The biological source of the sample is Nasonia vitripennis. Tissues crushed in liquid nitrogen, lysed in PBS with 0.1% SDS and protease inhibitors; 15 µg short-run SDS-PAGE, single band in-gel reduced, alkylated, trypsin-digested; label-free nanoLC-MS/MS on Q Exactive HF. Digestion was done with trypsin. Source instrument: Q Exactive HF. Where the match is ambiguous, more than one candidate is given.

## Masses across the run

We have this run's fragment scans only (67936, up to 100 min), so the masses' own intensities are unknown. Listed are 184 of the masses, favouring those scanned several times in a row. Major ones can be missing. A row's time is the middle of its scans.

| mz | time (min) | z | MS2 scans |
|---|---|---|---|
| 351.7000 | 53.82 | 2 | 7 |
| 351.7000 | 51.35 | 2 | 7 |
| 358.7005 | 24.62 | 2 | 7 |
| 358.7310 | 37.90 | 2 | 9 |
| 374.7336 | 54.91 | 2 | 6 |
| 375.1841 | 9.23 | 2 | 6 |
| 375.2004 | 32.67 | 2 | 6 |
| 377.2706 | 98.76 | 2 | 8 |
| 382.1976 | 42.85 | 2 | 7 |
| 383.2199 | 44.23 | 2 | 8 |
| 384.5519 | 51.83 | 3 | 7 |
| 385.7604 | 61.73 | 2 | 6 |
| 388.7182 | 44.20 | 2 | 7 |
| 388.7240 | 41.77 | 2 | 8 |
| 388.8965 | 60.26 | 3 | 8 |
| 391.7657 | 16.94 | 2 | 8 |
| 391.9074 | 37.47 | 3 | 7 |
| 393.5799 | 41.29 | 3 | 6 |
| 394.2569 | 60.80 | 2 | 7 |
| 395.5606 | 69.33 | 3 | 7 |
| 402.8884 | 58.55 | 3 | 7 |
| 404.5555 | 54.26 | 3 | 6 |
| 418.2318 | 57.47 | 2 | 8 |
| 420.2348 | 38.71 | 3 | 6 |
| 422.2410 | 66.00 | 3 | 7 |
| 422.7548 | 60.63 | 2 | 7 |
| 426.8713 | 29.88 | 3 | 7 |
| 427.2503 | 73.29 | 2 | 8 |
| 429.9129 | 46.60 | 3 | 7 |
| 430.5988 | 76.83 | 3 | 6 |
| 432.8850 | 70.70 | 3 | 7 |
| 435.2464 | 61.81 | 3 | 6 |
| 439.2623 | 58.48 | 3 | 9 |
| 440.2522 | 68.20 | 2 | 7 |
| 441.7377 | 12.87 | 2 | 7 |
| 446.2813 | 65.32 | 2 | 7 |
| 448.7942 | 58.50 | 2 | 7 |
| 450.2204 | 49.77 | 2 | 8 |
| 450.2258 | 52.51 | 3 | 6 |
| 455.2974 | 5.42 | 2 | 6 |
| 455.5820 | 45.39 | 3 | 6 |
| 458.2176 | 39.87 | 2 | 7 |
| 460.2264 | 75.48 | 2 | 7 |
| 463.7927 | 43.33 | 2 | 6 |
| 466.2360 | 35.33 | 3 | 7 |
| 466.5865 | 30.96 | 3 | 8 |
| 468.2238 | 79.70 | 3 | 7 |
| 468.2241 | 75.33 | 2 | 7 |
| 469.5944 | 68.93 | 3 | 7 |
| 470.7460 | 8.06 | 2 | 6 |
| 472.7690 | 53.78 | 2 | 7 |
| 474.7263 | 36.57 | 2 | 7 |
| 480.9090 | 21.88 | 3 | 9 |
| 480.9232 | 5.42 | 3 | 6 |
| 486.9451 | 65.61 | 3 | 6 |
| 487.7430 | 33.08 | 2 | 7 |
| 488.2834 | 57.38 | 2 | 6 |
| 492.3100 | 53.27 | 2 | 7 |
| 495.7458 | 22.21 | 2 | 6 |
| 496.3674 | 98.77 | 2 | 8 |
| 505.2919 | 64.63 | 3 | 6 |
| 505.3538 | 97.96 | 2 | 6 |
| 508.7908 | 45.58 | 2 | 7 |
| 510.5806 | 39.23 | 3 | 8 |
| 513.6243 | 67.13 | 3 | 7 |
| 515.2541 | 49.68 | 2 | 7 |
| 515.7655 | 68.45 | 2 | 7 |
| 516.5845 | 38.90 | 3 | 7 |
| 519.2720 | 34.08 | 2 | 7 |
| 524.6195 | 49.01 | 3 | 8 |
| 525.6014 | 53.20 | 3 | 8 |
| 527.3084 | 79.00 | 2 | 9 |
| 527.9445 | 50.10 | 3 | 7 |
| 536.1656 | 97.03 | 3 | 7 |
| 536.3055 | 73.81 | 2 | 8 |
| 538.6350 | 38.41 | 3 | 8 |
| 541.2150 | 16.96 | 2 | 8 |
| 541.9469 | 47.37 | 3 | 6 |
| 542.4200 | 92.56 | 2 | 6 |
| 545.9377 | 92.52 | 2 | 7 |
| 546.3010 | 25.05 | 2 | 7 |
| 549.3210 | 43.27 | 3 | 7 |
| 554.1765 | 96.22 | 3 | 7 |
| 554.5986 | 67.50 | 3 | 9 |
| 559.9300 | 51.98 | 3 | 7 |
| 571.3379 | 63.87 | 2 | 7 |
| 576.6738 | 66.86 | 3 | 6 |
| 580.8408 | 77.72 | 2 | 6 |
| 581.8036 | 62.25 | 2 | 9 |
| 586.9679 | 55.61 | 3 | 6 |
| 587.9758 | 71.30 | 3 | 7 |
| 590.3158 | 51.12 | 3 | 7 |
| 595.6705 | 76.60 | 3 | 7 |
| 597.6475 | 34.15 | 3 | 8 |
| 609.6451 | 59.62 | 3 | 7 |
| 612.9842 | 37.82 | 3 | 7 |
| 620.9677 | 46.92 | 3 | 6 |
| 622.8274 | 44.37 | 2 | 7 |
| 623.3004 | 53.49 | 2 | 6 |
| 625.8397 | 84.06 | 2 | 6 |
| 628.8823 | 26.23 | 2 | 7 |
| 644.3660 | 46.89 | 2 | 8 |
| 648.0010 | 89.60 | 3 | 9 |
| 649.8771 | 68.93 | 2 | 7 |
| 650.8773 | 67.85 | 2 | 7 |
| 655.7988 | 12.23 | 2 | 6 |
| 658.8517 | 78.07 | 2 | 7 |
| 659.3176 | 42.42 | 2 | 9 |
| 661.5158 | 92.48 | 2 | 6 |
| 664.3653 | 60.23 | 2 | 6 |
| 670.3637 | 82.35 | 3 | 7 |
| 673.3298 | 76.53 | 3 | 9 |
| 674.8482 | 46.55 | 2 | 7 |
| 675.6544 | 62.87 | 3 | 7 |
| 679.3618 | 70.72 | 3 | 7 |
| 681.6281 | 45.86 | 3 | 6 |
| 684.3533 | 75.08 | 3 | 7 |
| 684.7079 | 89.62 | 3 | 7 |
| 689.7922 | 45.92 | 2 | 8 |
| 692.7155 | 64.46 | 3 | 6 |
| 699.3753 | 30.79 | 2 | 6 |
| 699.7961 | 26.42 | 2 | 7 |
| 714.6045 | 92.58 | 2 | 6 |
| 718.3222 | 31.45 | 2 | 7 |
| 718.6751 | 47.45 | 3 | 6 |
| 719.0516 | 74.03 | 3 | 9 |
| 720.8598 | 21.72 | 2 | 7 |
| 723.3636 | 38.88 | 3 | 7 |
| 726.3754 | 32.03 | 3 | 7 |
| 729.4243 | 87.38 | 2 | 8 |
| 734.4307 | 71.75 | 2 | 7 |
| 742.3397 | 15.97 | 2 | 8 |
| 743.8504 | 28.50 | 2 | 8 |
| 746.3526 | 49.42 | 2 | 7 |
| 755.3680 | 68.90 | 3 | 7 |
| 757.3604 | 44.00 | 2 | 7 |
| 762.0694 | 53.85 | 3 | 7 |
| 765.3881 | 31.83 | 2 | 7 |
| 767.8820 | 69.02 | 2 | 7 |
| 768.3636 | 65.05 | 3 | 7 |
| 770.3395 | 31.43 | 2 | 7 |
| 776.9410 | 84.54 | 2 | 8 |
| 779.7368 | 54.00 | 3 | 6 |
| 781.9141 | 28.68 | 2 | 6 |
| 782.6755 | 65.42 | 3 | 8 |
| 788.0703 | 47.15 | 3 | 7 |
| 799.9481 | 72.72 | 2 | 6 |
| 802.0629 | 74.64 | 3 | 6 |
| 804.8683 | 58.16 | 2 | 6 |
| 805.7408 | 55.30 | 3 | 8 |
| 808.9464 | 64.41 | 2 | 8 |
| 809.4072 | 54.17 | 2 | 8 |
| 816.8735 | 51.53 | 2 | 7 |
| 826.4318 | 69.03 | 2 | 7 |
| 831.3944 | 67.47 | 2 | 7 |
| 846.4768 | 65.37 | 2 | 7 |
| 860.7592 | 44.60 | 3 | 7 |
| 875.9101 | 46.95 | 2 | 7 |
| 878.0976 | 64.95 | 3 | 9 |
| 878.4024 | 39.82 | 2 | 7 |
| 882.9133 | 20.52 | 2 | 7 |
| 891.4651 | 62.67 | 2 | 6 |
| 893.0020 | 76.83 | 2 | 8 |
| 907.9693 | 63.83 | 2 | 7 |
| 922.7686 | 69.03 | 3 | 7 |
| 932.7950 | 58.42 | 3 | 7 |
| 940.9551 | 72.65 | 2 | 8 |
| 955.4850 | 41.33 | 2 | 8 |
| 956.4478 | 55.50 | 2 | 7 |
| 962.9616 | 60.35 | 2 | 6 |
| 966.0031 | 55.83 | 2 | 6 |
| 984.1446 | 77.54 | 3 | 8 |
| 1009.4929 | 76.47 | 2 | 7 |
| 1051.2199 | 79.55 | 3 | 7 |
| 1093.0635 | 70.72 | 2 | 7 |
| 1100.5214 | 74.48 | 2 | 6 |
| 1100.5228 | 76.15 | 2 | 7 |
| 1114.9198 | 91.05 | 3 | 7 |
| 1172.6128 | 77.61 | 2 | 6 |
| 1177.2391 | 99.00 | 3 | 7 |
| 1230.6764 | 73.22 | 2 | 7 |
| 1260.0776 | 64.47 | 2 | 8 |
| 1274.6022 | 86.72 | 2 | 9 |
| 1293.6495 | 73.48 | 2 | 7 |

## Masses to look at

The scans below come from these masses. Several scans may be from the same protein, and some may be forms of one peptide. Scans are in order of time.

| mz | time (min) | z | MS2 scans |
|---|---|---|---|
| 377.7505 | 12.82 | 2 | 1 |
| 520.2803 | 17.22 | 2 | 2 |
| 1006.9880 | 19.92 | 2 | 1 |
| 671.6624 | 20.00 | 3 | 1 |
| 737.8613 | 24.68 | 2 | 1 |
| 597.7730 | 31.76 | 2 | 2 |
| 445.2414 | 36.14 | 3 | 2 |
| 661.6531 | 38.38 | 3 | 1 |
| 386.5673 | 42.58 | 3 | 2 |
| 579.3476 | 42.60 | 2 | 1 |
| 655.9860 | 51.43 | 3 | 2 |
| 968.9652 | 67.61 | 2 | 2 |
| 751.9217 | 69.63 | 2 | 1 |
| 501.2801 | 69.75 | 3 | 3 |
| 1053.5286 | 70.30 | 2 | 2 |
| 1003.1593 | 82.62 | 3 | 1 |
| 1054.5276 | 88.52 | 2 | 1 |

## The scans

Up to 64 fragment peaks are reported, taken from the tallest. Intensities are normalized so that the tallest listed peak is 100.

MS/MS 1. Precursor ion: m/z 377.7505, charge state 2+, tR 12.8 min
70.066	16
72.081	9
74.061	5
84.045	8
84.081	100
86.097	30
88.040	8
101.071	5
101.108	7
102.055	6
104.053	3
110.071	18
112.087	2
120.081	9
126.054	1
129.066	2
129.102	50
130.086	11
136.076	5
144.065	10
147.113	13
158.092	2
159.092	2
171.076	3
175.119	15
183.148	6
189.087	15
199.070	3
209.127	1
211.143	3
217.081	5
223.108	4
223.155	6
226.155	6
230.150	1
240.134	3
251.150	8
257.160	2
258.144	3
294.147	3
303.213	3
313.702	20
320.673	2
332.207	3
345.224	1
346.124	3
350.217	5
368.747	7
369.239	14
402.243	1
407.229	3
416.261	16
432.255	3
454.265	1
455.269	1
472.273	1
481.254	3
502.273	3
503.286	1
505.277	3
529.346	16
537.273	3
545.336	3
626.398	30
Peaks accounted for:
| m/z | ion |
|---|---|
| 175.119 | y1 |
| 345.224 | y3 |
| 416.261 | y4 |
| 529.346 | y5 |
| 626.398 | y6 |
| 313.702 | y6++ |
| 226.155 | b2 |
| 158.092 | y1-NH3 |
| 257.160 | y2-NH3 |
| 209.127 | b2-NH3 |
| 101.108 | a1 |
| 368.747 | parent-H2O++ |
| 369.239 | parent-NH3++ |
| 70.066 | immonium P |
| 72.081 | immonium V |
| 84.081 | immonium K-NH3 |
| 86.097 | immonium L/I |
| 112.087 | immonium R-NH3 |
Peptide call: KPLAAVR - 0.99

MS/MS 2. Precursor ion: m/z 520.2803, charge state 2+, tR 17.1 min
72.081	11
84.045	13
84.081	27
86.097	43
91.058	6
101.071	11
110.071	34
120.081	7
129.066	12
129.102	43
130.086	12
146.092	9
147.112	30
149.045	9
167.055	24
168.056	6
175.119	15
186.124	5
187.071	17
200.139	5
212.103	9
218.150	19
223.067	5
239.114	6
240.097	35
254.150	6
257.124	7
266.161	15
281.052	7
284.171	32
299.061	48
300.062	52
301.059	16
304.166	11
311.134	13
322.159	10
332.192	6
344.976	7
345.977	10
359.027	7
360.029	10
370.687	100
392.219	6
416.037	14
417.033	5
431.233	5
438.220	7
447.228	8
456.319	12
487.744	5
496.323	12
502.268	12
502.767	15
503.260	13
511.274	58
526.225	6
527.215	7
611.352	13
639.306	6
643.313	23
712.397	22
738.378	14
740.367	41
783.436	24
Peaks accounted for:
| m/z | ion |
|---|---|
| 147.112 | y1 |
| 284.171 | y2 |
| 496.323 | y4 |
| 611.352 | y5 |
| 712.397 | y6 |
| 783.436 | y7 |
| 392.219 | y7++ |
| 257.124 | b2 |
| 447.228 | b8++ |
| 129.102 | y1-H2O |
| 130.086 | y1-NH3 |
| 266.161 | y2-H2O |
| 239.114 | b2-H2O |
| 240.097 | b2-NH3 |
| 311.134 | b3-NH3 |
| 526.225 | b5-H2O |
| 639.306 | b6-H2O |
| 738.378 | b7-H2O |
| 438.220 | b8-H2O++ |
| 101.071 | a1 |
| 511.274 | parent-H2O++ |
| 72.081 | immonium V |
| 84.045 | immonium Q-NH3 |
| 84.081 | immonium K-NH3 |
| 86.097 | immonium L/I |
| 110.071 | immonium H |
Peptide call: QQATDLVHK - 0.99

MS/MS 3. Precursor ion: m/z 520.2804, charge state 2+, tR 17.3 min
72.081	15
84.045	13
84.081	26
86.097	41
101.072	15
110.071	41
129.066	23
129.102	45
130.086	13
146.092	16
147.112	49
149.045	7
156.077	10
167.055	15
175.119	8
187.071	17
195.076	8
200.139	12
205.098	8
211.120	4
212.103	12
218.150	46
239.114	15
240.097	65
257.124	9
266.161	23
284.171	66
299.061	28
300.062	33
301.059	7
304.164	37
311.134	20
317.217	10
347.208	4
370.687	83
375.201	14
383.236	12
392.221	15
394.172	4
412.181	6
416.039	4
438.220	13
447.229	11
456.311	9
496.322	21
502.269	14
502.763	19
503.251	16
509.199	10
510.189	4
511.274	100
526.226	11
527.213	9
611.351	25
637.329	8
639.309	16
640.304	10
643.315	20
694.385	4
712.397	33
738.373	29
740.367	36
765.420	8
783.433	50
Same precursor as scan 2 and at about the same time. Shared peaks include scan 2's b8++, y1, y2, y4, y5, y6, y7 and y7++.
Peaks accounted for:
| m/z | ion |
|---|---|
| 147.112 | y1 |
| 284.171 | y2 |
| 383.236 | y3 |
| 496.322 | y4 |
| 611.351 | y5 |
| 712.397 | y6 |
| 783.433 | y7 |
| 392.221 | y7++ |
| 257.124 | b2 |
| 447.229 | b8++ |
| 129.102 | y1-H2O |
| 130.086 | y1-NH3 |
| 266.161 | y2-H2O |
| 694.385 | y6-H2O |
| 765.420 | y7-H2O |
| 239.114 | b2-H2O |
| 240.097 | b2-NH3 |
| 311.134 | b3-NH3 |
| 412.181 | b4-NH3 |
| 526.226 | b5-H2O |
| 527.213 | b5-NH3 |
| 639.309 | b6-H2O |
| 738.373 | b7-H2O |
| 438.220 | b8-H2O++ |
| 101.072 | a1 |
| 511.274 | parent-H2O++ |
| 72.081 | immonium V |
| 84.045 | immonium Q-NH3 |
| 84.081 | immonium K-NH3 |
| 86.097 | immonium L/I |
| 110.071 | immonium H |
Peptide call: QQATDLVHK - 0.99

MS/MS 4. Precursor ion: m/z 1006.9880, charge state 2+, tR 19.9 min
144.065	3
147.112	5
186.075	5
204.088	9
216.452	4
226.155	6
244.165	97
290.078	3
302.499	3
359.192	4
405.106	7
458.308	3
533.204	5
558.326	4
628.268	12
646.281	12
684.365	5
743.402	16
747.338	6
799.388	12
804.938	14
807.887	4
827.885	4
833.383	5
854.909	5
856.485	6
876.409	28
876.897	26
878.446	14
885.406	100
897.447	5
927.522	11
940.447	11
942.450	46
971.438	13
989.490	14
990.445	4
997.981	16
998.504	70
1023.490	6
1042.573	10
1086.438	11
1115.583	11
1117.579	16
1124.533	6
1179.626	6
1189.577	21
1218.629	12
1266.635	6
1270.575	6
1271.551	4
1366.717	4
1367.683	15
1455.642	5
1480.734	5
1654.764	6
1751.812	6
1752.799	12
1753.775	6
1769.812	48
Peaks accounted for:
| m/z | ion |
|---|---|
| 147.112 | y1 |
| 244.165 | y2 |
| 359.192 | y3 |
| 558.326 | y5 |
| 743.402 | y8 |
| 856.485 | y9 |
| 927.522 | y10 |
| 1042.573 | y11 |
| 1179.626 | y12 |
| 1266.635 | y13 |
| 1367.683 | y14 |
| 804.938 | y16++ |
| 290.078 | b2 |
| 405.106 | b3 |
| 533.204 | b4 |
| 646.281 | b5 |
| 747.338 | b6 |
| 971.438 | b8 |
| 1086.438 | b9 |
| 1270.575 | b11 |
| 1455.642 | b14 |
| 1654.764 | b16 |
| 827.885 | b16++ |
| 1769.812 | b17 |
| 885.406 | b17++ |
| 226.155 | y2-H2O |
| 628.268 | b5-H2O |
| 1751.812 | b17-H2O |
| 1752.799 | b17-NH3 |
| 876.409 | b17-H2O++ |
| 876.897 | b17-NH3++ |
| 997.981 | parent-H2O++ |
Peptide call: C[+57.0215]EDKLTSHDALGGAAKDPK - 0.99

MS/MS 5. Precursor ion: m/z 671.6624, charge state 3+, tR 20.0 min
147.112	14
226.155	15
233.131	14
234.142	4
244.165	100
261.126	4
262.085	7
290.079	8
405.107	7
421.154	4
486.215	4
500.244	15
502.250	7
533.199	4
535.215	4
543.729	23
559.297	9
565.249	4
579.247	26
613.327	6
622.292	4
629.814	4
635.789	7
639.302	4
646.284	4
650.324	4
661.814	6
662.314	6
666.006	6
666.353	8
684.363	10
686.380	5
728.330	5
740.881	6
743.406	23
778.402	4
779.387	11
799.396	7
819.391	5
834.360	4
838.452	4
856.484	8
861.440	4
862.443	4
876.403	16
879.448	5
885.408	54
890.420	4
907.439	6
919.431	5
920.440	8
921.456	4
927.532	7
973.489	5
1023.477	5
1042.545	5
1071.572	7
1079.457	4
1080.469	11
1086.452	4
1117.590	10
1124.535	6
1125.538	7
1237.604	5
The same neutral mass as scan 4, in a different charge state and at about the same time. Shared peaks include scan 4's b5, b9, b17++, y1, y2, y8, y9 and y10.
Peaks accounted for:
| m/z | ion |
|---|---|
| 147.112 | y1 |
| 244.165 | y2 |
| 686.380 | y7 |
| 743.406 | y8 |
| 856.484 | y9 |
| 927.532 | y10 |
| 1042.545 | y11 |
| 740.881 | y15++ |
| 862.443 | y17++ |
| 290.079 | b2 |
| 405.107 | b3 |
| 533.199 | b4 |
| 646.284 | b5 |
| 834.360 | b7 |
| 486.215 | b8++ |
| 1086.452 | b9 |
| 543.729 | b9++ |
| 579.247 | b10++ |
| 635.789 | b11++ |
| 728.330 | b14++ |
| 885.408 | b17++ |
| 226.155 | y2-H2O |
| 535.215 | b9-NH3++ |
| 819.391 | b16-NH3++ |
| 876.403 | b17-H2O++ |
| 262.085 | a2 |
Peptide call: C[+57.0215]EDKLTSHDALGGAAKDPK - 0.99
Probable co-eluting peptide: M[+15.9949]LC[+57.0215]TTTNPEEK, 2+, precursor 670.30. Ions: b2 261.126, b3 421.154, y4 502.250, y8 919.431, y9 1079.457

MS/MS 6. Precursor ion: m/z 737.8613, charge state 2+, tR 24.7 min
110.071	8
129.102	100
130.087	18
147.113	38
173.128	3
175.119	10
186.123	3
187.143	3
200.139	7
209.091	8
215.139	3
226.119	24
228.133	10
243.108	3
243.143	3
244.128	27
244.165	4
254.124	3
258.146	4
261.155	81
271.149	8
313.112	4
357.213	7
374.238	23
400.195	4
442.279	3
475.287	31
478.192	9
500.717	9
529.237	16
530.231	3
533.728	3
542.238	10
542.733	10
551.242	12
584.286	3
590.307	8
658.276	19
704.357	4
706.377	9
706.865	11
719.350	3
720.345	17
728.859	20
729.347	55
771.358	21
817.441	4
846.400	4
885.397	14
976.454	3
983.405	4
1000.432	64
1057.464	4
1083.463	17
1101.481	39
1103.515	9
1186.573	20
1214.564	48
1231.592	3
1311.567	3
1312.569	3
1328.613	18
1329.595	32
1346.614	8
Peaks accounted for:
| m/z | ion |
|---|---|
| 147.113 | y1 |
| 261.155 | y2 |
| 374.238 | y3 |
| 475.287 | y4 |
| 590.307 | y5 |
| 704.357 | y6 |
| 817.441 | y7 |
| 271.149 | b2 |
| 400.195 | b3 |
| 529.237 | b4 |
| 658.276 | b5 |
| 771.358 | b6 |
| 885.397 | b7 |
| 1000.432 | b8 |
| 500.717 | b8++ |
| 1101.481 | b9 |
| 551.242 | b9++ |
| 1214.564 | b10 |
| 1328.613 | b11 |
| 129.102 | y1-H2O |
| 130.087 | y1-NH3 |
| 243.143 | y2-H2O |
| 244.128 | y2-NH3 |
| 357.213 | y3-NH3 |
| 1186.573 | y10-H2O |
| 254.124 | b2-NH3 |
| 983.405 | b8-NH3 |
| 1083.463 | b9-H2O |
| 542.238 | b9-H2O++ |
| 542.733 | b9-NH3++ |
| 1311.567 | b11-NH3 |
| 728.859 | parent-H2O++ |
| 729.347 | parent-NH3++ |
| 187.143 | int(TL-CO) |
| 200.139 | int(LN-CO) |
| 215.139 | int(TL) |
| 228.133 | int(LN) |
| 1312.569 | b11-NH3 isotope |
Peptide call: NREEELNDTLNK - 0.99

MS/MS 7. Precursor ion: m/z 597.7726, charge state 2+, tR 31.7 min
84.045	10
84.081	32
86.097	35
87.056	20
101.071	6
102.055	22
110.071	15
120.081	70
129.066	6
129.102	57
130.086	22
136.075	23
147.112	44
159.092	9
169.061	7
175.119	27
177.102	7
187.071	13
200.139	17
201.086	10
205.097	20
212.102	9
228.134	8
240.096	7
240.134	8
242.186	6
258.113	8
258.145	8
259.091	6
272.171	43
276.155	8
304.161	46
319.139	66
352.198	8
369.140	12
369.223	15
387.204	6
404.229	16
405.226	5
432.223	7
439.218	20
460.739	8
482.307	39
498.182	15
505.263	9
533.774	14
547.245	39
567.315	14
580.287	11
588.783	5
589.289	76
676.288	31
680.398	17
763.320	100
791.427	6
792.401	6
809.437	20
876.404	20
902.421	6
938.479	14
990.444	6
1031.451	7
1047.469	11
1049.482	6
Peaks accounted for:
| m/z | ion |
|---|---|
| 175.119 | y1 |
| 304.161 | y2 |
| 547.245 | y5 |
| 676.288 | y6 |
| 763.320 | y7 |
| 876.404 | y8 |
| 990.444 | y9 |
| 1047.469 | y10 |
| 205.097 | b2 |
| 319.139 | b3 |
| 432.223 | b4 |
| 177.102 | a2 |
| 404.229 | a4 |
| 84.045 | immonium E-H2O |
| 86.097 | immonium L/I |
| 87.056 | immonium N |
| 102.055 | immonium E |
| 120.081 | immonium F |
Peptide call: FGNLSEGADER - 0.99

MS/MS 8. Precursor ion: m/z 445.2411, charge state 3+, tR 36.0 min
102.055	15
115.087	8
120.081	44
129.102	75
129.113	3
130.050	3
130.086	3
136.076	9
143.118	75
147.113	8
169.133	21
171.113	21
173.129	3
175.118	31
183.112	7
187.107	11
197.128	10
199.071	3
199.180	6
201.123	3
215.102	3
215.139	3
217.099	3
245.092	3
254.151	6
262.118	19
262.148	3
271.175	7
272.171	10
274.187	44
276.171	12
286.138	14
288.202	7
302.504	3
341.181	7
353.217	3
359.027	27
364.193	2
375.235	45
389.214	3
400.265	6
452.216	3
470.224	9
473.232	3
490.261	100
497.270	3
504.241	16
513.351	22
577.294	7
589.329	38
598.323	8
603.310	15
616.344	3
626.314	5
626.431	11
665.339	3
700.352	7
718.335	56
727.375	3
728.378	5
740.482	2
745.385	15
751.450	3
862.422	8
Peaks accounted for:
| m/z | ion |
|---|---|
| 175.118 | y1 |
| 288.202 | y2 |
| 375.235 | y3 |
| 490.261 | y4 |
| 589.329 | y5 |
| 862.422 | y8 |
| 276.171 | b2 |
| 616.344 | b6 |
| 745.385 | b7 |
| 271.175 | y2-NH3 |
| 473.232 | y4-NH3 |
| 727.375 | b7-H2O |
| 364.193 | b7-H2O++ |
| 254.151 | int(PVG) |
| 341.181 | int(PVGS) |
| 470.224 | int(PVGSE) |
| 102.055 | immonium E |
| 120.081 | immonium F |
| 129.113 | immonium R |
Peptide call: FKPVGSEVDSIR - 0.95

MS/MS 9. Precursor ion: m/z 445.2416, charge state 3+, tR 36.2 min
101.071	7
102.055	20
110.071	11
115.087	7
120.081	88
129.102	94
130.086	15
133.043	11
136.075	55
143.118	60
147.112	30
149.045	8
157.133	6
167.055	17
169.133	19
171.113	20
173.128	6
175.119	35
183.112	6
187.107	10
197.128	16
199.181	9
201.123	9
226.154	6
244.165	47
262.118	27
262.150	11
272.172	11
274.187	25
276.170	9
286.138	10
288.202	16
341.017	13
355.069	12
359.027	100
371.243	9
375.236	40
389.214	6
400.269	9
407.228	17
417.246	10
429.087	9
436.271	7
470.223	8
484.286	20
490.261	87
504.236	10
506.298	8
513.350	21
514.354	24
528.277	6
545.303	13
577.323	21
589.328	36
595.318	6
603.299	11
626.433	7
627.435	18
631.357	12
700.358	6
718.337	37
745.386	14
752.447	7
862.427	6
The same precursor as scan 8 and at about the same time. Recurring here: scan 8's b2, b7, y1, y2, y3, y4, y5 and y8.
Peaks accounted for:
| m/z | ion |
|---|---|
| 175.119 | y1 |
| 288.202 | y2 |
| 375.236 | y3 |
| 490.261 | y4 |
| 589.328 | y5 |
| 862.427 | y8 |
| 276.170 | b2 |
| 745.386 | b7 |
| 700.358 | y6-H2O |
| 470.223 | int(PVGSE) |
| 102.055 | immonium E |
| 120.081 | immonium F |
Peptide call: FKPVGSEVDSIR - 0.99

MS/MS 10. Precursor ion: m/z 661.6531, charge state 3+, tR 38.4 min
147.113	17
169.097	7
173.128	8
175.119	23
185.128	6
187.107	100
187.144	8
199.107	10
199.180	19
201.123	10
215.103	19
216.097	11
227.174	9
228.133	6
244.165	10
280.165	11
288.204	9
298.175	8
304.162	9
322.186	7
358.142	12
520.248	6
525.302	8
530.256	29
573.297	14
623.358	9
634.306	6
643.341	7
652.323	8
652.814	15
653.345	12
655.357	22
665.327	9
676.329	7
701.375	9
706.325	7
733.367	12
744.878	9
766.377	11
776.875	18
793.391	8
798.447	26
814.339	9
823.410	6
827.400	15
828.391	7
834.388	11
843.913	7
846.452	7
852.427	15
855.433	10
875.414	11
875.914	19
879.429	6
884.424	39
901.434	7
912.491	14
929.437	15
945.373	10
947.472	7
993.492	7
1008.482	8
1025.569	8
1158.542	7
Peaks accounted for:
| m/z | ion |
|---|---|
| 147.113 | y1 |
| 665.327 | y5 |
| 1008.482 | y8 |
| 733.367 | y12++ |
| 776.875 | y13++ |
| 827.400 | y14++ |
| 884.424 | y15++ |
| 215.103 | b2 |
| 875.414 | y7-H2O |
| 744.878 | y13-CH4SO++ |
| 852.427 | y15-CH4SO++ |
| 875.914 | y15-NH3++ |
| 187.107 | a2 |
Peptide call: DVNTSSIEKDLDKM[+15.9949]NEK at M+1 - 0.90

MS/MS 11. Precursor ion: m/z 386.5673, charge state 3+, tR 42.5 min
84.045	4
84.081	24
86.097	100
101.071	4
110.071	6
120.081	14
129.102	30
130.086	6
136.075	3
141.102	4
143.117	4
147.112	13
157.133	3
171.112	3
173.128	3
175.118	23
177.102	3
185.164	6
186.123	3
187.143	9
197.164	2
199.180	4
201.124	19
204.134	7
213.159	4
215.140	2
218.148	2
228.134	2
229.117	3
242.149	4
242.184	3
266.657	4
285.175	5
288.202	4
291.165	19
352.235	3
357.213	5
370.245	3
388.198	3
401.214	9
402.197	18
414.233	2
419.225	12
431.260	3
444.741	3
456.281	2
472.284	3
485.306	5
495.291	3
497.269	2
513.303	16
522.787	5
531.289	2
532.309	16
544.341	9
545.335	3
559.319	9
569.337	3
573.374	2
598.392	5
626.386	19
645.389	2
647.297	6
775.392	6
Peaks accounted for:
| m/z | ion |
|---|---|
| 147.112 | y1 |
| 204.134 | y2 |
| 291.165 | y3 |
| 419.225 | y4 |
| 532.309 | y5 |
| 266.657 | y5++ |
| 645.389 | y6 |
| 242.184 | b2 |
| 357.213 | b3 |
| 456.281 | b4 |
| 513.303 | b5 |
| 626.386 | b6 |
| 129.102 | y1-H2O |
| 130.086 | y1-NH3 |
| 186.123 | y2-H2O |
| 401.214 | y4-H2O |
| 402.197 | y4-NH3 |
| 495.291 | b5-H2O |
| 485.306 | a5 |
| 598.392 | a6 |
| 143.117 | int(GL-CO) |
| 171.112 | int(GL) |
| 201.124 | int(LD-CO) |
| 229.117 | int(LD) |
| 242.149 | int(LQ) |
| 84.045 | immonium Q-NH3 |
| 84.081 | immonium K-NH3 |
| 86.097 | immonium L/I |
| 101.071 | immonium Q |
Peptide call: KLDVGLLQSGK - 0.99

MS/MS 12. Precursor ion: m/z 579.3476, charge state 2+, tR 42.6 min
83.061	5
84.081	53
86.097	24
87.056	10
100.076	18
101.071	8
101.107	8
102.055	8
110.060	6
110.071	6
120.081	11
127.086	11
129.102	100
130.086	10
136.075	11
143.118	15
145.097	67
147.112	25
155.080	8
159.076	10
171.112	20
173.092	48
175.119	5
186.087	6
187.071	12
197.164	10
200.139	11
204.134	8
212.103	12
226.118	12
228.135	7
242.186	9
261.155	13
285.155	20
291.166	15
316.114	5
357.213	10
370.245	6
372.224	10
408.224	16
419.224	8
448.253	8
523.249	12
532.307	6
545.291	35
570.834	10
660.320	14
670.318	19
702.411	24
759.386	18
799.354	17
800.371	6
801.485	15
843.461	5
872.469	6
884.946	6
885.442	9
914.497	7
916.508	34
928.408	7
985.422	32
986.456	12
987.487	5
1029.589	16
The same neutral mass as scan 11, at another charge and at about the same time. Recurring here: that scan's b2, b3, y1, y2, y3, y4 and y5.
Peaks accounted for:
| m/z | ion |
|---|---|
| 147.112 | y1 |
| 204.134 | y2 |
| 291.166 | y3 |
| 419.224 | y4 |
| 532.307 | y5 |
| 702.411 | y7 |
| 801.485 | y8 |
| 916.508 | y9 |
| 1029.589 | y10 |
| 242.186 | b2 |
| 357.213 | b3 |
| 129.102 | y1-H2O |
| 130.086 | y1-NH3 |
| 101.107 | a1 |
| 570.834 | parent-NH3++ |
| 84.081 | immonium K-NH3 |
| 86.097 | immonium L/I |
| 101.071 | immonium Q |
Peptide call: KLDVGLLQSGK - 0.99
Probable co-eluting peptide: ATGEEFDFNK, 2+, precursor 579.26. Ions: b2 173.092, y2 261.155, y3 408.224, y4 523.249, y5 670.318, y7 928.408, y8 985.422

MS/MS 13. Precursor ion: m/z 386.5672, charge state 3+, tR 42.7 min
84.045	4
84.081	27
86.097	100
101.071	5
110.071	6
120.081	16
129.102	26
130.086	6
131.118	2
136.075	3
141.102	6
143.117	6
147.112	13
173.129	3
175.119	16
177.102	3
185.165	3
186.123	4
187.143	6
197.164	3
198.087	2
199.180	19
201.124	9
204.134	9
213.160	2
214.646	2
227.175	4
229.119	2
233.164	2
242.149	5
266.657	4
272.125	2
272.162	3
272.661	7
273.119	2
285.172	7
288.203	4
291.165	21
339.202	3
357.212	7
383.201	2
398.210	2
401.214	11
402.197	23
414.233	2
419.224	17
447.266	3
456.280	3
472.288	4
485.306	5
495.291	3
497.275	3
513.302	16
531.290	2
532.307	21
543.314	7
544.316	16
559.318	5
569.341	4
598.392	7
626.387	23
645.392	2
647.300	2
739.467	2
The same precursor as scan 11 and at about the same time. Recurring here: scan 11's b6, y1, y2, y3, y4, y5, y5++ and y6.
Peaks accounted for:
| m/z | ion |
|---|---|
| 147.112 | y1 |
| 204.134 | y2 |
| 291.165 | y3 |
| 419.224 | y4 |
| 532.307 | y5 |
| 266.657 | y5++ |
| 645.392 | y6 |
| 357.212 | b3 |
| 456.280 | b4 |
| 513.302 | b5 |
| 626.387 | b6 |
| 739.467 | b7 |
| 129.102 | y1-H2O |
| 130.086 | y1-NH3 |
| 186.123 | y2-H2O |
| 401.214 | y4-H2O |
| 402.197 | y4-NH3 |
| 339.202 | b3-H2O |
| 495.291 | b5-H2O |
| 485.306 | a5 |
| 598.392 | a6 |
| 199.180 | int(LL-CO) |
| 201.124 | int(LD-CO) |
| 227.175 | int(LL) |
| 229.119 | int(LD) |
| 242.149 | int(LQ) |
| 272.125 | int(DVG) |
| 273.119 | int(QSG) |
| 84.045 | immonium Q-NH3 |
| 84.081 | immonium K-NH3 |
| 86.097 | immonium L/I |
| 101.071 | immonium Q |
Peptide call: KLDVGLLQSGK - 0.99

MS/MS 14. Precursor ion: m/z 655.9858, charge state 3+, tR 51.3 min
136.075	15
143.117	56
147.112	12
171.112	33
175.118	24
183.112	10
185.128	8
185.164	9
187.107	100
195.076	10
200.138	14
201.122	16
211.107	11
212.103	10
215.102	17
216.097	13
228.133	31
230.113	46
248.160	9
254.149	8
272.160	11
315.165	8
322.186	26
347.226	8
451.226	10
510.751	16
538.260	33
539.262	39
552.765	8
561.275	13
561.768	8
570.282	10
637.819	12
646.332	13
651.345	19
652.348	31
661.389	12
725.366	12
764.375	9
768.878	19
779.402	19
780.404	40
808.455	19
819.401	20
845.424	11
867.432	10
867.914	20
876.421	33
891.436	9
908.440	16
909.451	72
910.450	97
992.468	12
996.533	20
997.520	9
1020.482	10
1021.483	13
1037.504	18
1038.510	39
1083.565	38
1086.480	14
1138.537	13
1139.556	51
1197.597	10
Peaks accounted for:
| m/z | ion |
|---|---|
| 147.112 | y1 |
| 992.468 | y8 |
| 725.366 | y12++ |
| 768.878 | y13++ |
| 819.401 | y14++ |
| 876.421 | y15++ |
| 215.102 | b2 |
| 867.914 | y15-NH3++ |
| 187.107 | a2 |
Peptide call: DVNTSSIEKDLDKMNEK - 0.90
Probable co-eluting peptide: INSSTFSNIVTK, 2+, precursor 655.85. Ions: b2 228.133, y2 248.160, b3 315.165, y3 347.226, y6 661.389, y7 808.455, y9 996.533, y10 1083.565

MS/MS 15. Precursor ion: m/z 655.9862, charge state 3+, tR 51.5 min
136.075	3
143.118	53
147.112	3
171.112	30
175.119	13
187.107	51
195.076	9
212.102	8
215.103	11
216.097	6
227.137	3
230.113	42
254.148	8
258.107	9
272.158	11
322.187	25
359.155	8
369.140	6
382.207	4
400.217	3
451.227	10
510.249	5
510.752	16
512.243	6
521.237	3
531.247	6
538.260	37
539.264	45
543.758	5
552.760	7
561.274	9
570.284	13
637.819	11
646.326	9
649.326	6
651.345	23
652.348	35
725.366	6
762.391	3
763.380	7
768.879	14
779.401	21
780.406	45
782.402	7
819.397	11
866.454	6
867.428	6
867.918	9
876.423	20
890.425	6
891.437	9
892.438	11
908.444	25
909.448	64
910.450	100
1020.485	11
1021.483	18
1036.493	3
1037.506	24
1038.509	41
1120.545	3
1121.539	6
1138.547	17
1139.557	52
Same precursor as scan 14 and at about the same time. The peaks in common include scan 14's b2, y1, y12++, y13++, y14++ and y15++.
Peaks accounted for:
| m/z | ion |
|---|---|
| 147.112 | y1 |
| 521.237 | y4 |
| 649.326 | y5 |
| 1120.545 | y9 |
| 725.366 | y12++ |
| 768.879 | y13++ |
| 819.397 | y14++ |
| 876.423 | y15++ |
| 215.103 | b2 |
| 867.428 | y15-H2O++ |
| 867.918 | y15-NH3++ |
| 187.107 | a2 |
Peptide call: DVNTSSIEKDLDKMNEK - 0.90

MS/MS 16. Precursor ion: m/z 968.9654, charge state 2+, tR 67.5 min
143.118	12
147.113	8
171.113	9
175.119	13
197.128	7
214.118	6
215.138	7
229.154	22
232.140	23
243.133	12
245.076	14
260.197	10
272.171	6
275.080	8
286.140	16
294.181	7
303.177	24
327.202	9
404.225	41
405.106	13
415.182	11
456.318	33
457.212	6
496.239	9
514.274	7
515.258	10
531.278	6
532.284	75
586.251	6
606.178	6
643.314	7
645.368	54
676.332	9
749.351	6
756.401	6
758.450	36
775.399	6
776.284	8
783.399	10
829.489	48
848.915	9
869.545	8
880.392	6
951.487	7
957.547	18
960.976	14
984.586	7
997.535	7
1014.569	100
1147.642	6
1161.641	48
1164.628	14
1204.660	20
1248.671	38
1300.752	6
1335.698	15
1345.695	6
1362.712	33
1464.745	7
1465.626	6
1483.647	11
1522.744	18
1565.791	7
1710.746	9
Peaks accounted for:
| m/z | ion |
|---|---|
| 175.119 | y1 |
| 232.140 | y2 |
| 303.177 | y3 |
| 404.225 | y4 |
| 532.284 | y5 |
| 645.368 | y6 |
| 758.450 | y7 |
| 829.489 | y8 |
| 957.547 | y9 |
| 1014.569 | y10 |
| 1161.641 | y11 |
| 1248.671 | y12 |
| 1362.712 | y13 |
| 1522.744 | y14 |
| 171.113 | b2 |
| 286.140 | b3 |
| 415.182 | b4 |
| 776.284 | b7 |
| 514.274 | y5-H2O |
| 515.258 | y5-NH3 |
| 997.535 | y10-NH3 |
| 1345.695 | y13-NH3 |
| 143.118 | a2 |
| 245.076 | int(DE) |
| 275.080 | int(C[+57.0215]N) |
| 405.106 | int(DEC[+57.0215]) |
Peptide call: AVDEC[+57.0215]NSFGQALIQTAGR - 0.99

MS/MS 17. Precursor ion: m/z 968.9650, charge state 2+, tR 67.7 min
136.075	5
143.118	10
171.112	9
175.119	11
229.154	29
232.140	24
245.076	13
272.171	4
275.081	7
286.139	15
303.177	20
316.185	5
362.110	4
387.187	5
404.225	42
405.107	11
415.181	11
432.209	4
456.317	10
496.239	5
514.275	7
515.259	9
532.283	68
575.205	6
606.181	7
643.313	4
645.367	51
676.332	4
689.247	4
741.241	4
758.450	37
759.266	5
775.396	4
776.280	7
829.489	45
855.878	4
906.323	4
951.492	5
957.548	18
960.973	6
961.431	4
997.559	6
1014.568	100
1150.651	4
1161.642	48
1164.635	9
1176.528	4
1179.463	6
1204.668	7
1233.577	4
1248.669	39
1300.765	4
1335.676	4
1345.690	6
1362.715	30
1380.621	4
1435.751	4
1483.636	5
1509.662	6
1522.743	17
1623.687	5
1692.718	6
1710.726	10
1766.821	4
The same precursor as scan 16 and at about the same time. Shared peaks include that scan's y7, y8, y9, y10, y11, y12, y13 and y14.
Peaks accounted for:
| m/z | ion |
|---|---|
| 175.119 | y1 |
| 232.140 | y2 |
| 303.177 | y3 |
| 404.225 | y4 |
| 532.283 | y5 |
| 645.367 | y6 |
| 758.450 | y7 |
| 829.489 | y8 |
| 957.548 | y9 |
| 1014.568 | y10 |
| 1161.642 | y11 |
| 1248.669 | y12 |
| 1362.715 | y13 |
| 1522.743 | y14 |
| 1766.821 | y16 |
| 171.112 | b2 |
| 286.139 | b3 |
| 415.181 | b4 |
| 776.280 | b7 |
| 1179.463 | b11 |
| 514.275 | y5-H2O |
| 515.259 | y5-NH3 |
| 1345.690 | y13-NH3 |
| 759.266 | b7-NH3 |
| 906.323 | b8-NH3 |
| 143.118 | a2 |
| 387.187 | a4 |
| 245.076 | int(DE) |
| 275.081 | int(C[+57.0215]N) |
| 362.110 | int(C[+57.0215]NS) |
| 405.107 | int(DEC[+57.0215]) |
Peptide call: AVDEC[+57.0215]NSFGQALIQTAGR - 0.99

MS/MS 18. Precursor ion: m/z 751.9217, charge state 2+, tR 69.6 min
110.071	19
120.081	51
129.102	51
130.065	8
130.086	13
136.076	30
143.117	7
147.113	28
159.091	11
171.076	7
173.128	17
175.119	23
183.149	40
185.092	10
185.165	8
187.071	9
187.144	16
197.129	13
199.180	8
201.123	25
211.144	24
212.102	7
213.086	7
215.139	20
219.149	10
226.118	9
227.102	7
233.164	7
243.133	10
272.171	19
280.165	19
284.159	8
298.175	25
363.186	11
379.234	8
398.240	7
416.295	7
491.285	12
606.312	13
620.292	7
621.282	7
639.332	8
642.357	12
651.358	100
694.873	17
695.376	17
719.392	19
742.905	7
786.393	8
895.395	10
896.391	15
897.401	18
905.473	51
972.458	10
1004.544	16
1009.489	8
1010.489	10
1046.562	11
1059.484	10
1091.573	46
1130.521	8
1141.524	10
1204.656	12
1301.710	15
Peaks accounted for:
| m/z | ion |
|---|---|
| 147.113 | y1 |
| 363.186 | y3 |
| 491.285 | y4 |
| 606.312 | y5 |
| 719.392 | y6 |
| 905.473 | y7 |
| 1004.544 | y8 |
| 1091.573 | y9 |
| 1204.656 | y10 |
| 1301.710 | y11 |
| 651.358 | y11++ |
| 694.873 | y12++ |
| 201.123 | b2 |
| 298.175 | b3 |
| 129.102 | y1-H2O |
| 130.086 | y1-NH3 |
| 642.357 | y11-H2O++ |
| 280.165 | b3-H2O |
| 173.128 | a2 |
| 742.905 | parent-NH3++ |
| 183.149 | int(PL-CO) |
| 185.092 | int(SP) |
| 211.144 | int(PL) |
| 159.091 | immonium W |
| 695.376 | y12++ isotope |
Peptide call: LSPLSVWLDKSEK at M+1 - 0.99

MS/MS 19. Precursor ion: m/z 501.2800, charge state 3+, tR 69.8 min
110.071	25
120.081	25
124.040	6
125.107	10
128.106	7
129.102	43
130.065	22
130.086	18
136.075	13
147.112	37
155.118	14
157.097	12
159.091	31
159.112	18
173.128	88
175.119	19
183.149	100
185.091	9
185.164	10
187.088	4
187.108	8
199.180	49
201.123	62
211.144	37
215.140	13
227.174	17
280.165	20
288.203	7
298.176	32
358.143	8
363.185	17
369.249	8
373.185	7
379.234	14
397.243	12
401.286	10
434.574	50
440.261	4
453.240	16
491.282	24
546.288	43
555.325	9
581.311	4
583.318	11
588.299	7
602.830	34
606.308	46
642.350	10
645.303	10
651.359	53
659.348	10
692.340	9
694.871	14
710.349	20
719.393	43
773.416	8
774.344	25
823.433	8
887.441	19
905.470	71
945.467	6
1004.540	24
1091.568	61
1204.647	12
Peaks accounted for:
| m/z | ion |
|---|---|
| 147.112 | y1 |
| 363.185 | y3 |
| 491.282 | y4 |
| 606.308 | y5 |
| 719.393 | y6 |
| 905.470 | y7 |
| 453.240 | y7++ |
| 1004.540 | y8 |
| 1091.568 | y9 |
| 546.288 | y9++ |
| 1204.647 | y10 |
| 602.830 | y10++ |
| 651.359 | y11++ |
| 434.574 | y11+++ |
| 694.871 | y12++ |
| 201.123 | b2 |
| 298.176 | b3 |
| 129.102 | y1-H2O |
| 130.086 | y1-NH3 |
| 588.299 | y5-H2O |
| 642.350 | y11-H2O++ |
| 280.165 | b3-H2O |
| 173.128 | a2 |
| 157.097 | int(SP-CO) |
| 159.112 | int(SV-CO) |
| 183.149 | int(PL-CO) |
| 185.091 | int(SP) |
| 187.108 | int(SV) |
| 211.144 | int(PL) |
| 373.185 | int(SVW) |
| 397.243 | int(PLSV) |
| 583.318 | int(PLSVW) |
| 159.091 | immonium W |
Peptide call: LSPLSVWLDKSEK - 0.99

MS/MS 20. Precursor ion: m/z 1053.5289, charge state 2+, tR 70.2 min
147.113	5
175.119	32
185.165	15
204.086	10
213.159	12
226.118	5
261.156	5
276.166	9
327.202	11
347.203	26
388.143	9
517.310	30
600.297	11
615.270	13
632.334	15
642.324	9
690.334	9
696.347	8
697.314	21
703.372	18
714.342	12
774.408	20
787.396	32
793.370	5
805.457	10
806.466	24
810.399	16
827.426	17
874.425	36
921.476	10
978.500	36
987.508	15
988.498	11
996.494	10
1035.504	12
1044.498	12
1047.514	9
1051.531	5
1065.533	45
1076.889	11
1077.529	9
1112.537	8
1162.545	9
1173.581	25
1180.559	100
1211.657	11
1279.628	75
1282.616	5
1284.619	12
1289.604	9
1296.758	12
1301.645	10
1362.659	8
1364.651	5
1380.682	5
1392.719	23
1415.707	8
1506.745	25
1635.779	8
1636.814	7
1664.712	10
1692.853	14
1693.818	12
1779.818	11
Peaks accounted for:
| m/z | ion |
|---|---|
| 175.119 | y1 |
| 276.166 | y2 |
| 347.203 | y3 |
| 517.310 | y5 |
| 632.334 | y6 |
| 703.372 | y7 |
| 774.408 | y8 |
| 921.476 | y9 |
| 978.500 | y10 |
| 1065.533 | y11 |
| 1180.559 | y12 |
| 1279.628 | y13 |
| 1392.719 | y14 |
| 1506.745 | y15 |
| 1635.779 | y16 |
| 213.159 | b2 |
| 327.202 | b3 |
| 600.297 | b6 |
| 714.342 | b7 |
| 827.426 | b8 |
| 1047.514 | y11-H2O |
| 1162.545 | y12-H2O |
| 697.314 | b7-NH3 |
| 810.399 | b8-NH3 |
| 185.165 | a2 |
| 388.143 | int(NSGE) |
Peptide call: LVNSGENLVDSGFAADAVATR - 0.99

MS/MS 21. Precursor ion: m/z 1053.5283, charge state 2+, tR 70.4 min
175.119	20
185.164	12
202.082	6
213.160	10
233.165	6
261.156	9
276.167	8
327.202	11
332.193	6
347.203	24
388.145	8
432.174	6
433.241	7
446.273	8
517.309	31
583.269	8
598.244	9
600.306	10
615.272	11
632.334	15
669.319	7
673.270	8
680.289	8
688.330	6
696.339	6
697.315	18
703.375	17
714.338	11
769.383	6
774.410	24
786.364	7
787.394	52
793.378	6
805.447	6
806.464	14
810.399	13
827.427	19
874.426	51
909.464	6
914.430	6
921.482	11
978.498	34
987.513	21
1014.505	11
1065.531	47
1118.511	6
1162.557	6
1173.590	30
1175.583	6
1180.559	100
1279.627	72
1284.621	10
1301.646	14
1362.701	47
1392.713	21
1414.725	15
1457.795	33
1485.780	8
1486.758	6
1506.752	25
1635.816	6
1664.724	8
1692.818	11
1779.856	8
The same precursor as scan 20 and at about the same time. Recurring here: scan 20's y8, y9, y10, y11, y12, y13, y14 and y15.
Peaks accounted for:
| m/z | ion |
|---|---|
| 175.119 | y1 |
| 276.167 | y2 |
| 347.203 | y3 |
| 446.273 | y4 |
| 517.309 | y5 |
| 632.334 | y6 |
| 703.375 | y7 |
| 774.410 | y8 |
| 921.482 | y9 |
| 978.498 | y10 |
| 1065.531 | y11 |
| 1180.559 | y12 |
| 1279.627 | y13 |
| 1392.713 | y14 |
| 1506.752 | y15 |
| 1692.818 | y17 |
| 1779.856 | y18 |
| 213.160 | b2 |
| 327.202 | b3 |
| 714.338 | b7 |
| 827.427 | b8 |
| 1162.557 | y12-H2O |
| 583.269 | b6-NH3 |
| 697.315 | b7-NH3 |
| 810.399 | b8-NH3 |
| 909.464 | b9-NH3 |
| 185.164 | a2 |
| 202.082 | int(NS) |
| 388.145 | int(NSGE) |
Peptide call: LVNSGENLVDSGFAADAVATR - 0.99

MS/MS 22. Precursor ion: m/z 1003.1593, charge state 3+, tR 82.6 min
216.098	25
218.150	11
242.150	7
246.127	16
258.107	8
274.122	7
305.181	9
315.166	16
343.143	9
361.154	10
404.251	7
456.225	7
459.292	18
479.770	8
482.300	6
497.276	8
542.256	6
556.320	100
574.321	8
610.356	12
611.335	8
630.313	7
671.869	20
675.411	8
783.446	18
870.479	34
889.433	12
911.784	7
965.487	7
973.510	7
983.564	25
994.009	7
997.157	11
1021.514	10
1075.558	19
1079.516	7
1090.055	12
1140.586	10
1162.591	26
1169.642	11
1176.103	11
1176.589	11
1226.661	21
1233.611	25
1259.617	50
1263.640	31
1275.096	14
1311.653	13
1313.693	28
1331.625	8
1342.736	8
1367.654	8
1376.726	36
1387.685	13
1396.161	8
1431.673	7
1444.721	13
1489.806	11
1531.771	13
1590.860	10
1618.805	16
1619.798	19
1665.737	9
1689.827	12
Peaks accounted for:
| m/z | ion |
|---|---|
| 218.150 | y2 |
| 459.292 | y4 |
| 574.321 | y5 |
| 479.770 | y8++ |
| 1342.736 | y12 |
| 671.869 | y12++ |
| 1021.514 | y18++ |
| 1090.055 | y19++ |
| 1140.586 | y20++ |
| 1176.103 | y21++ |
| 1233.611 | y22++ |
| 1311.653 | y24++ |
| 258.107 | b3 |
| 542.256 | b6 |
| 1079.516 | b11 |
| 1665.737 | b16 |
| 1275.096 | b24++ |
| 1331.625 | b25++ |
| 1431.673 | y26-NH3++ |
| 997.157 | parent-H2O+++ |
Peptide call: AGEQGVDATHLQDEVDGIVDRIDDLQAK - 0.99
Probable co-eluting peptide: TALQTILTSGDLDTGLVSAK, 2+, precursor 1002.55. Ions: y3 305.181, y4 404.251, y11 1075.558, y12 1162.591, y13 1263.640, y14 1376.726, y15 1489.806, y16 1590.860

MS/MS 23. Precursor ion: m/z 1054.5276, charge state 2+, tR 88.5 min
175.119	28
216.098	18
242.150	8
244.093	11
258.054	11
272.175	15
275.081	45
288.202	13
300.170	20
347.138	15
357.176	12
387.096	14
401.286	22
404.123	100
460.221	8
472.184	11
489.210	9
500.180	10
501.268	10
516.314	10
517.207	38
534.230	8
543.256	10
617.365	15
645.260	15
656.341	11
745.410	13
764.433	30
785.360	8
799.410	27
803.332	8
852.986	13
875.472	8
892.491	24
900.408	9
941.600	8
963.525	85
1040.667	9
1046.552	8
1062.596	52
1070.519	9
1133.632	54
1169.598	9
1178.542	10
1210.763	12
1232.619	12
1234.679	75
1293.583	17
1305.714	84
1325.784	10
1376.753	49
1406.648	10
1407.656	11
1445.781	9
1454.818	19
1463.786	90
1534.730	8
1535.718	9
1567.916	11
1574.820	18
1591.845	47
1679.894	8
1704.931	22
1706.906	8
Peaks accounted for:
| m/z | ion |
|---|---|
| 175.119 | y1 |
| 288.202 | y2 |
| 401.286 | y3 |
| 516.314 | y4 |
| 617.365 | y5 |
| 764.433 | y6 |
| 892.491 | y7 |
| 963.525 | y8 |
| 1062.596 | y9 |
| 1133.632 | y10 |
| 1234.679 | y11 |
| 1305.714 | y12 |
| 1376.753 | y13 |
| 1463.786 | y14 |
| 1591.845 | y15 |
| 1704.931 | y16 |
| 275.081 | b2 |
| 404.123 | b3 |
| 517.207 | b4 |
| 645.260 | b5 |
| 803.332 | b7 |
| 1445.781 | y14-H2O |
| 1574.820 | y15-NH3 |
| 258.054 | b2-NH3 |
| 387.096 | b3-NH3 |
| 500.180 | b4-NH3 |
| 489.210 | a4 |
| 216.098 | int(QS) |
| 242.150 | int(LQ) |
| 244.093 | int(NE) |
| 357.176 | int(NEL) |
Peptide call: C[+57.0215]NELQSAATAVAQFTDILR - 0.99

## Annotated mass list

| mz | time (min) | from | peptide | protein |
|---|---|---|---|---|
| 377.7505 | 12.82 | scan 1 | KPLAAVR | Microtubule-actin cross-linking factor 1 (A0A7M7Q4I4) |
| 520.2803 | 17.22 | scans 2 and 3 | QQATDLVHK | Microtubule-actin cross-linking factor 1 (A0A7M7Q4I4) |
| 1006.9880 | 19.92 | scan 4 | C[+57.0215]EDKLTSHDALGGAAKDPK | Microtubule-actin cross-linking factor 1 (A0A7M7Q4I4) |
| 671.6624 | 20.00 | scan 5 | C[+57.0215]EDKLTSHDALGGAAKDPK | Microtubule-actin cross-linking factor 1 (A0A7M7Q4I4) |
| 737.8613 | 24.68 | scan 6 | NREEELNDTLNK | Microtubule-actin cross-linking factor 1 (A0A7M7Q4I4) |
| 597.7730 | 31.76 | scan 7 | FGNLSEGADER | Microtubule-actin cross-linking factor 1 (A0A7M7Q4I4) |
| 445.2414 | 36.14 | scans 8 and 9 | FKPVGSEVDSIR | Microtubule-actin cross-linking factor 1 (A0A7M7Q4I4) |
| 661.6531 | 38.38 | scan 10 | DVNTSSIEKDLDKM[+15.9949]NEK at M+1 | Microtubule-actin cross-linking factor 1 (A0A7M7Q4I4) |
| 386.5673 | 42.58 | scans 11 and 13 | KLDVGLLQSGK | Microtubule-actin cross-linking factor 1 (A0A7M7Q4I4) |
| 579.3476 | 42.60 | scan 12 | KLDVGLLQSGK | Microtubule-actin cross-linking factor 1 (A0A7M7Q4I4) |
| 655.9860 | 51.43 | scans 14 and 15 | DVNTSSIEKDLDKMNEK | Microtubule-actin cross-linking factor 1 (A0A7M7Q4I4) |
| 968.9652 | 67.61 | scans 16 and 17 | AVDEC[+57.0215]NSFGQALIQTAGR | Microtubule-actin cross-linking factor 1 (A0A7M7Q4I4) |
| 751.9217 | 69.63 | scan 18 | LSPLSVWLDKSEK at M+1 | Microtubule-actin cross-linking factor 1 (A0A7M7Q4I4) |
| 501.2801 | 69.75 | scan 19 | LSPLSVWLDKSEK | Microtubule-actin cross-linking factor 1 (A0A7M7Q4I4) |
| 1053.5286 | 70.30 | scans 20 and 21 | LVNSGENLVDSGFAADAVATR | Microtubule-actin cross-linking factor 1 (A0A7M7Q4I4) |
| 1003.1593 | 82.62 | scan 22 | AGEQGVDATHLQDEVDGIVDRIDDLQAK | Microtubule-actin cross-linking factor 1 (A0A7M7Q4I4) |
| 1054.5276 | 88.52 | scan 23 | C[+57.0215]NELQSAATAVAQFTDILR | Microtubule-actin cross-linking factor 1 (A0A7M7Q4I4) |

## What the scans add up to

- Scans 1, 2, 3, 4, 5, 6, 7, 8, 9, 10, 11, 12, 13, 14, 15, 16, 17, 18, 19, 20, 21, 22 and 23: 13 peptides of Microtubule-actin cross-linking factor 1 (A0A7M7Q4I4). These scans cover residues 5598-5616, 5633-5676, 5681-5699, 5749-5769, 5788-5799, 5824-5835, 5855-5889, 5903-5913, 5999-6009 and 6027-6039 of its 8240 residues.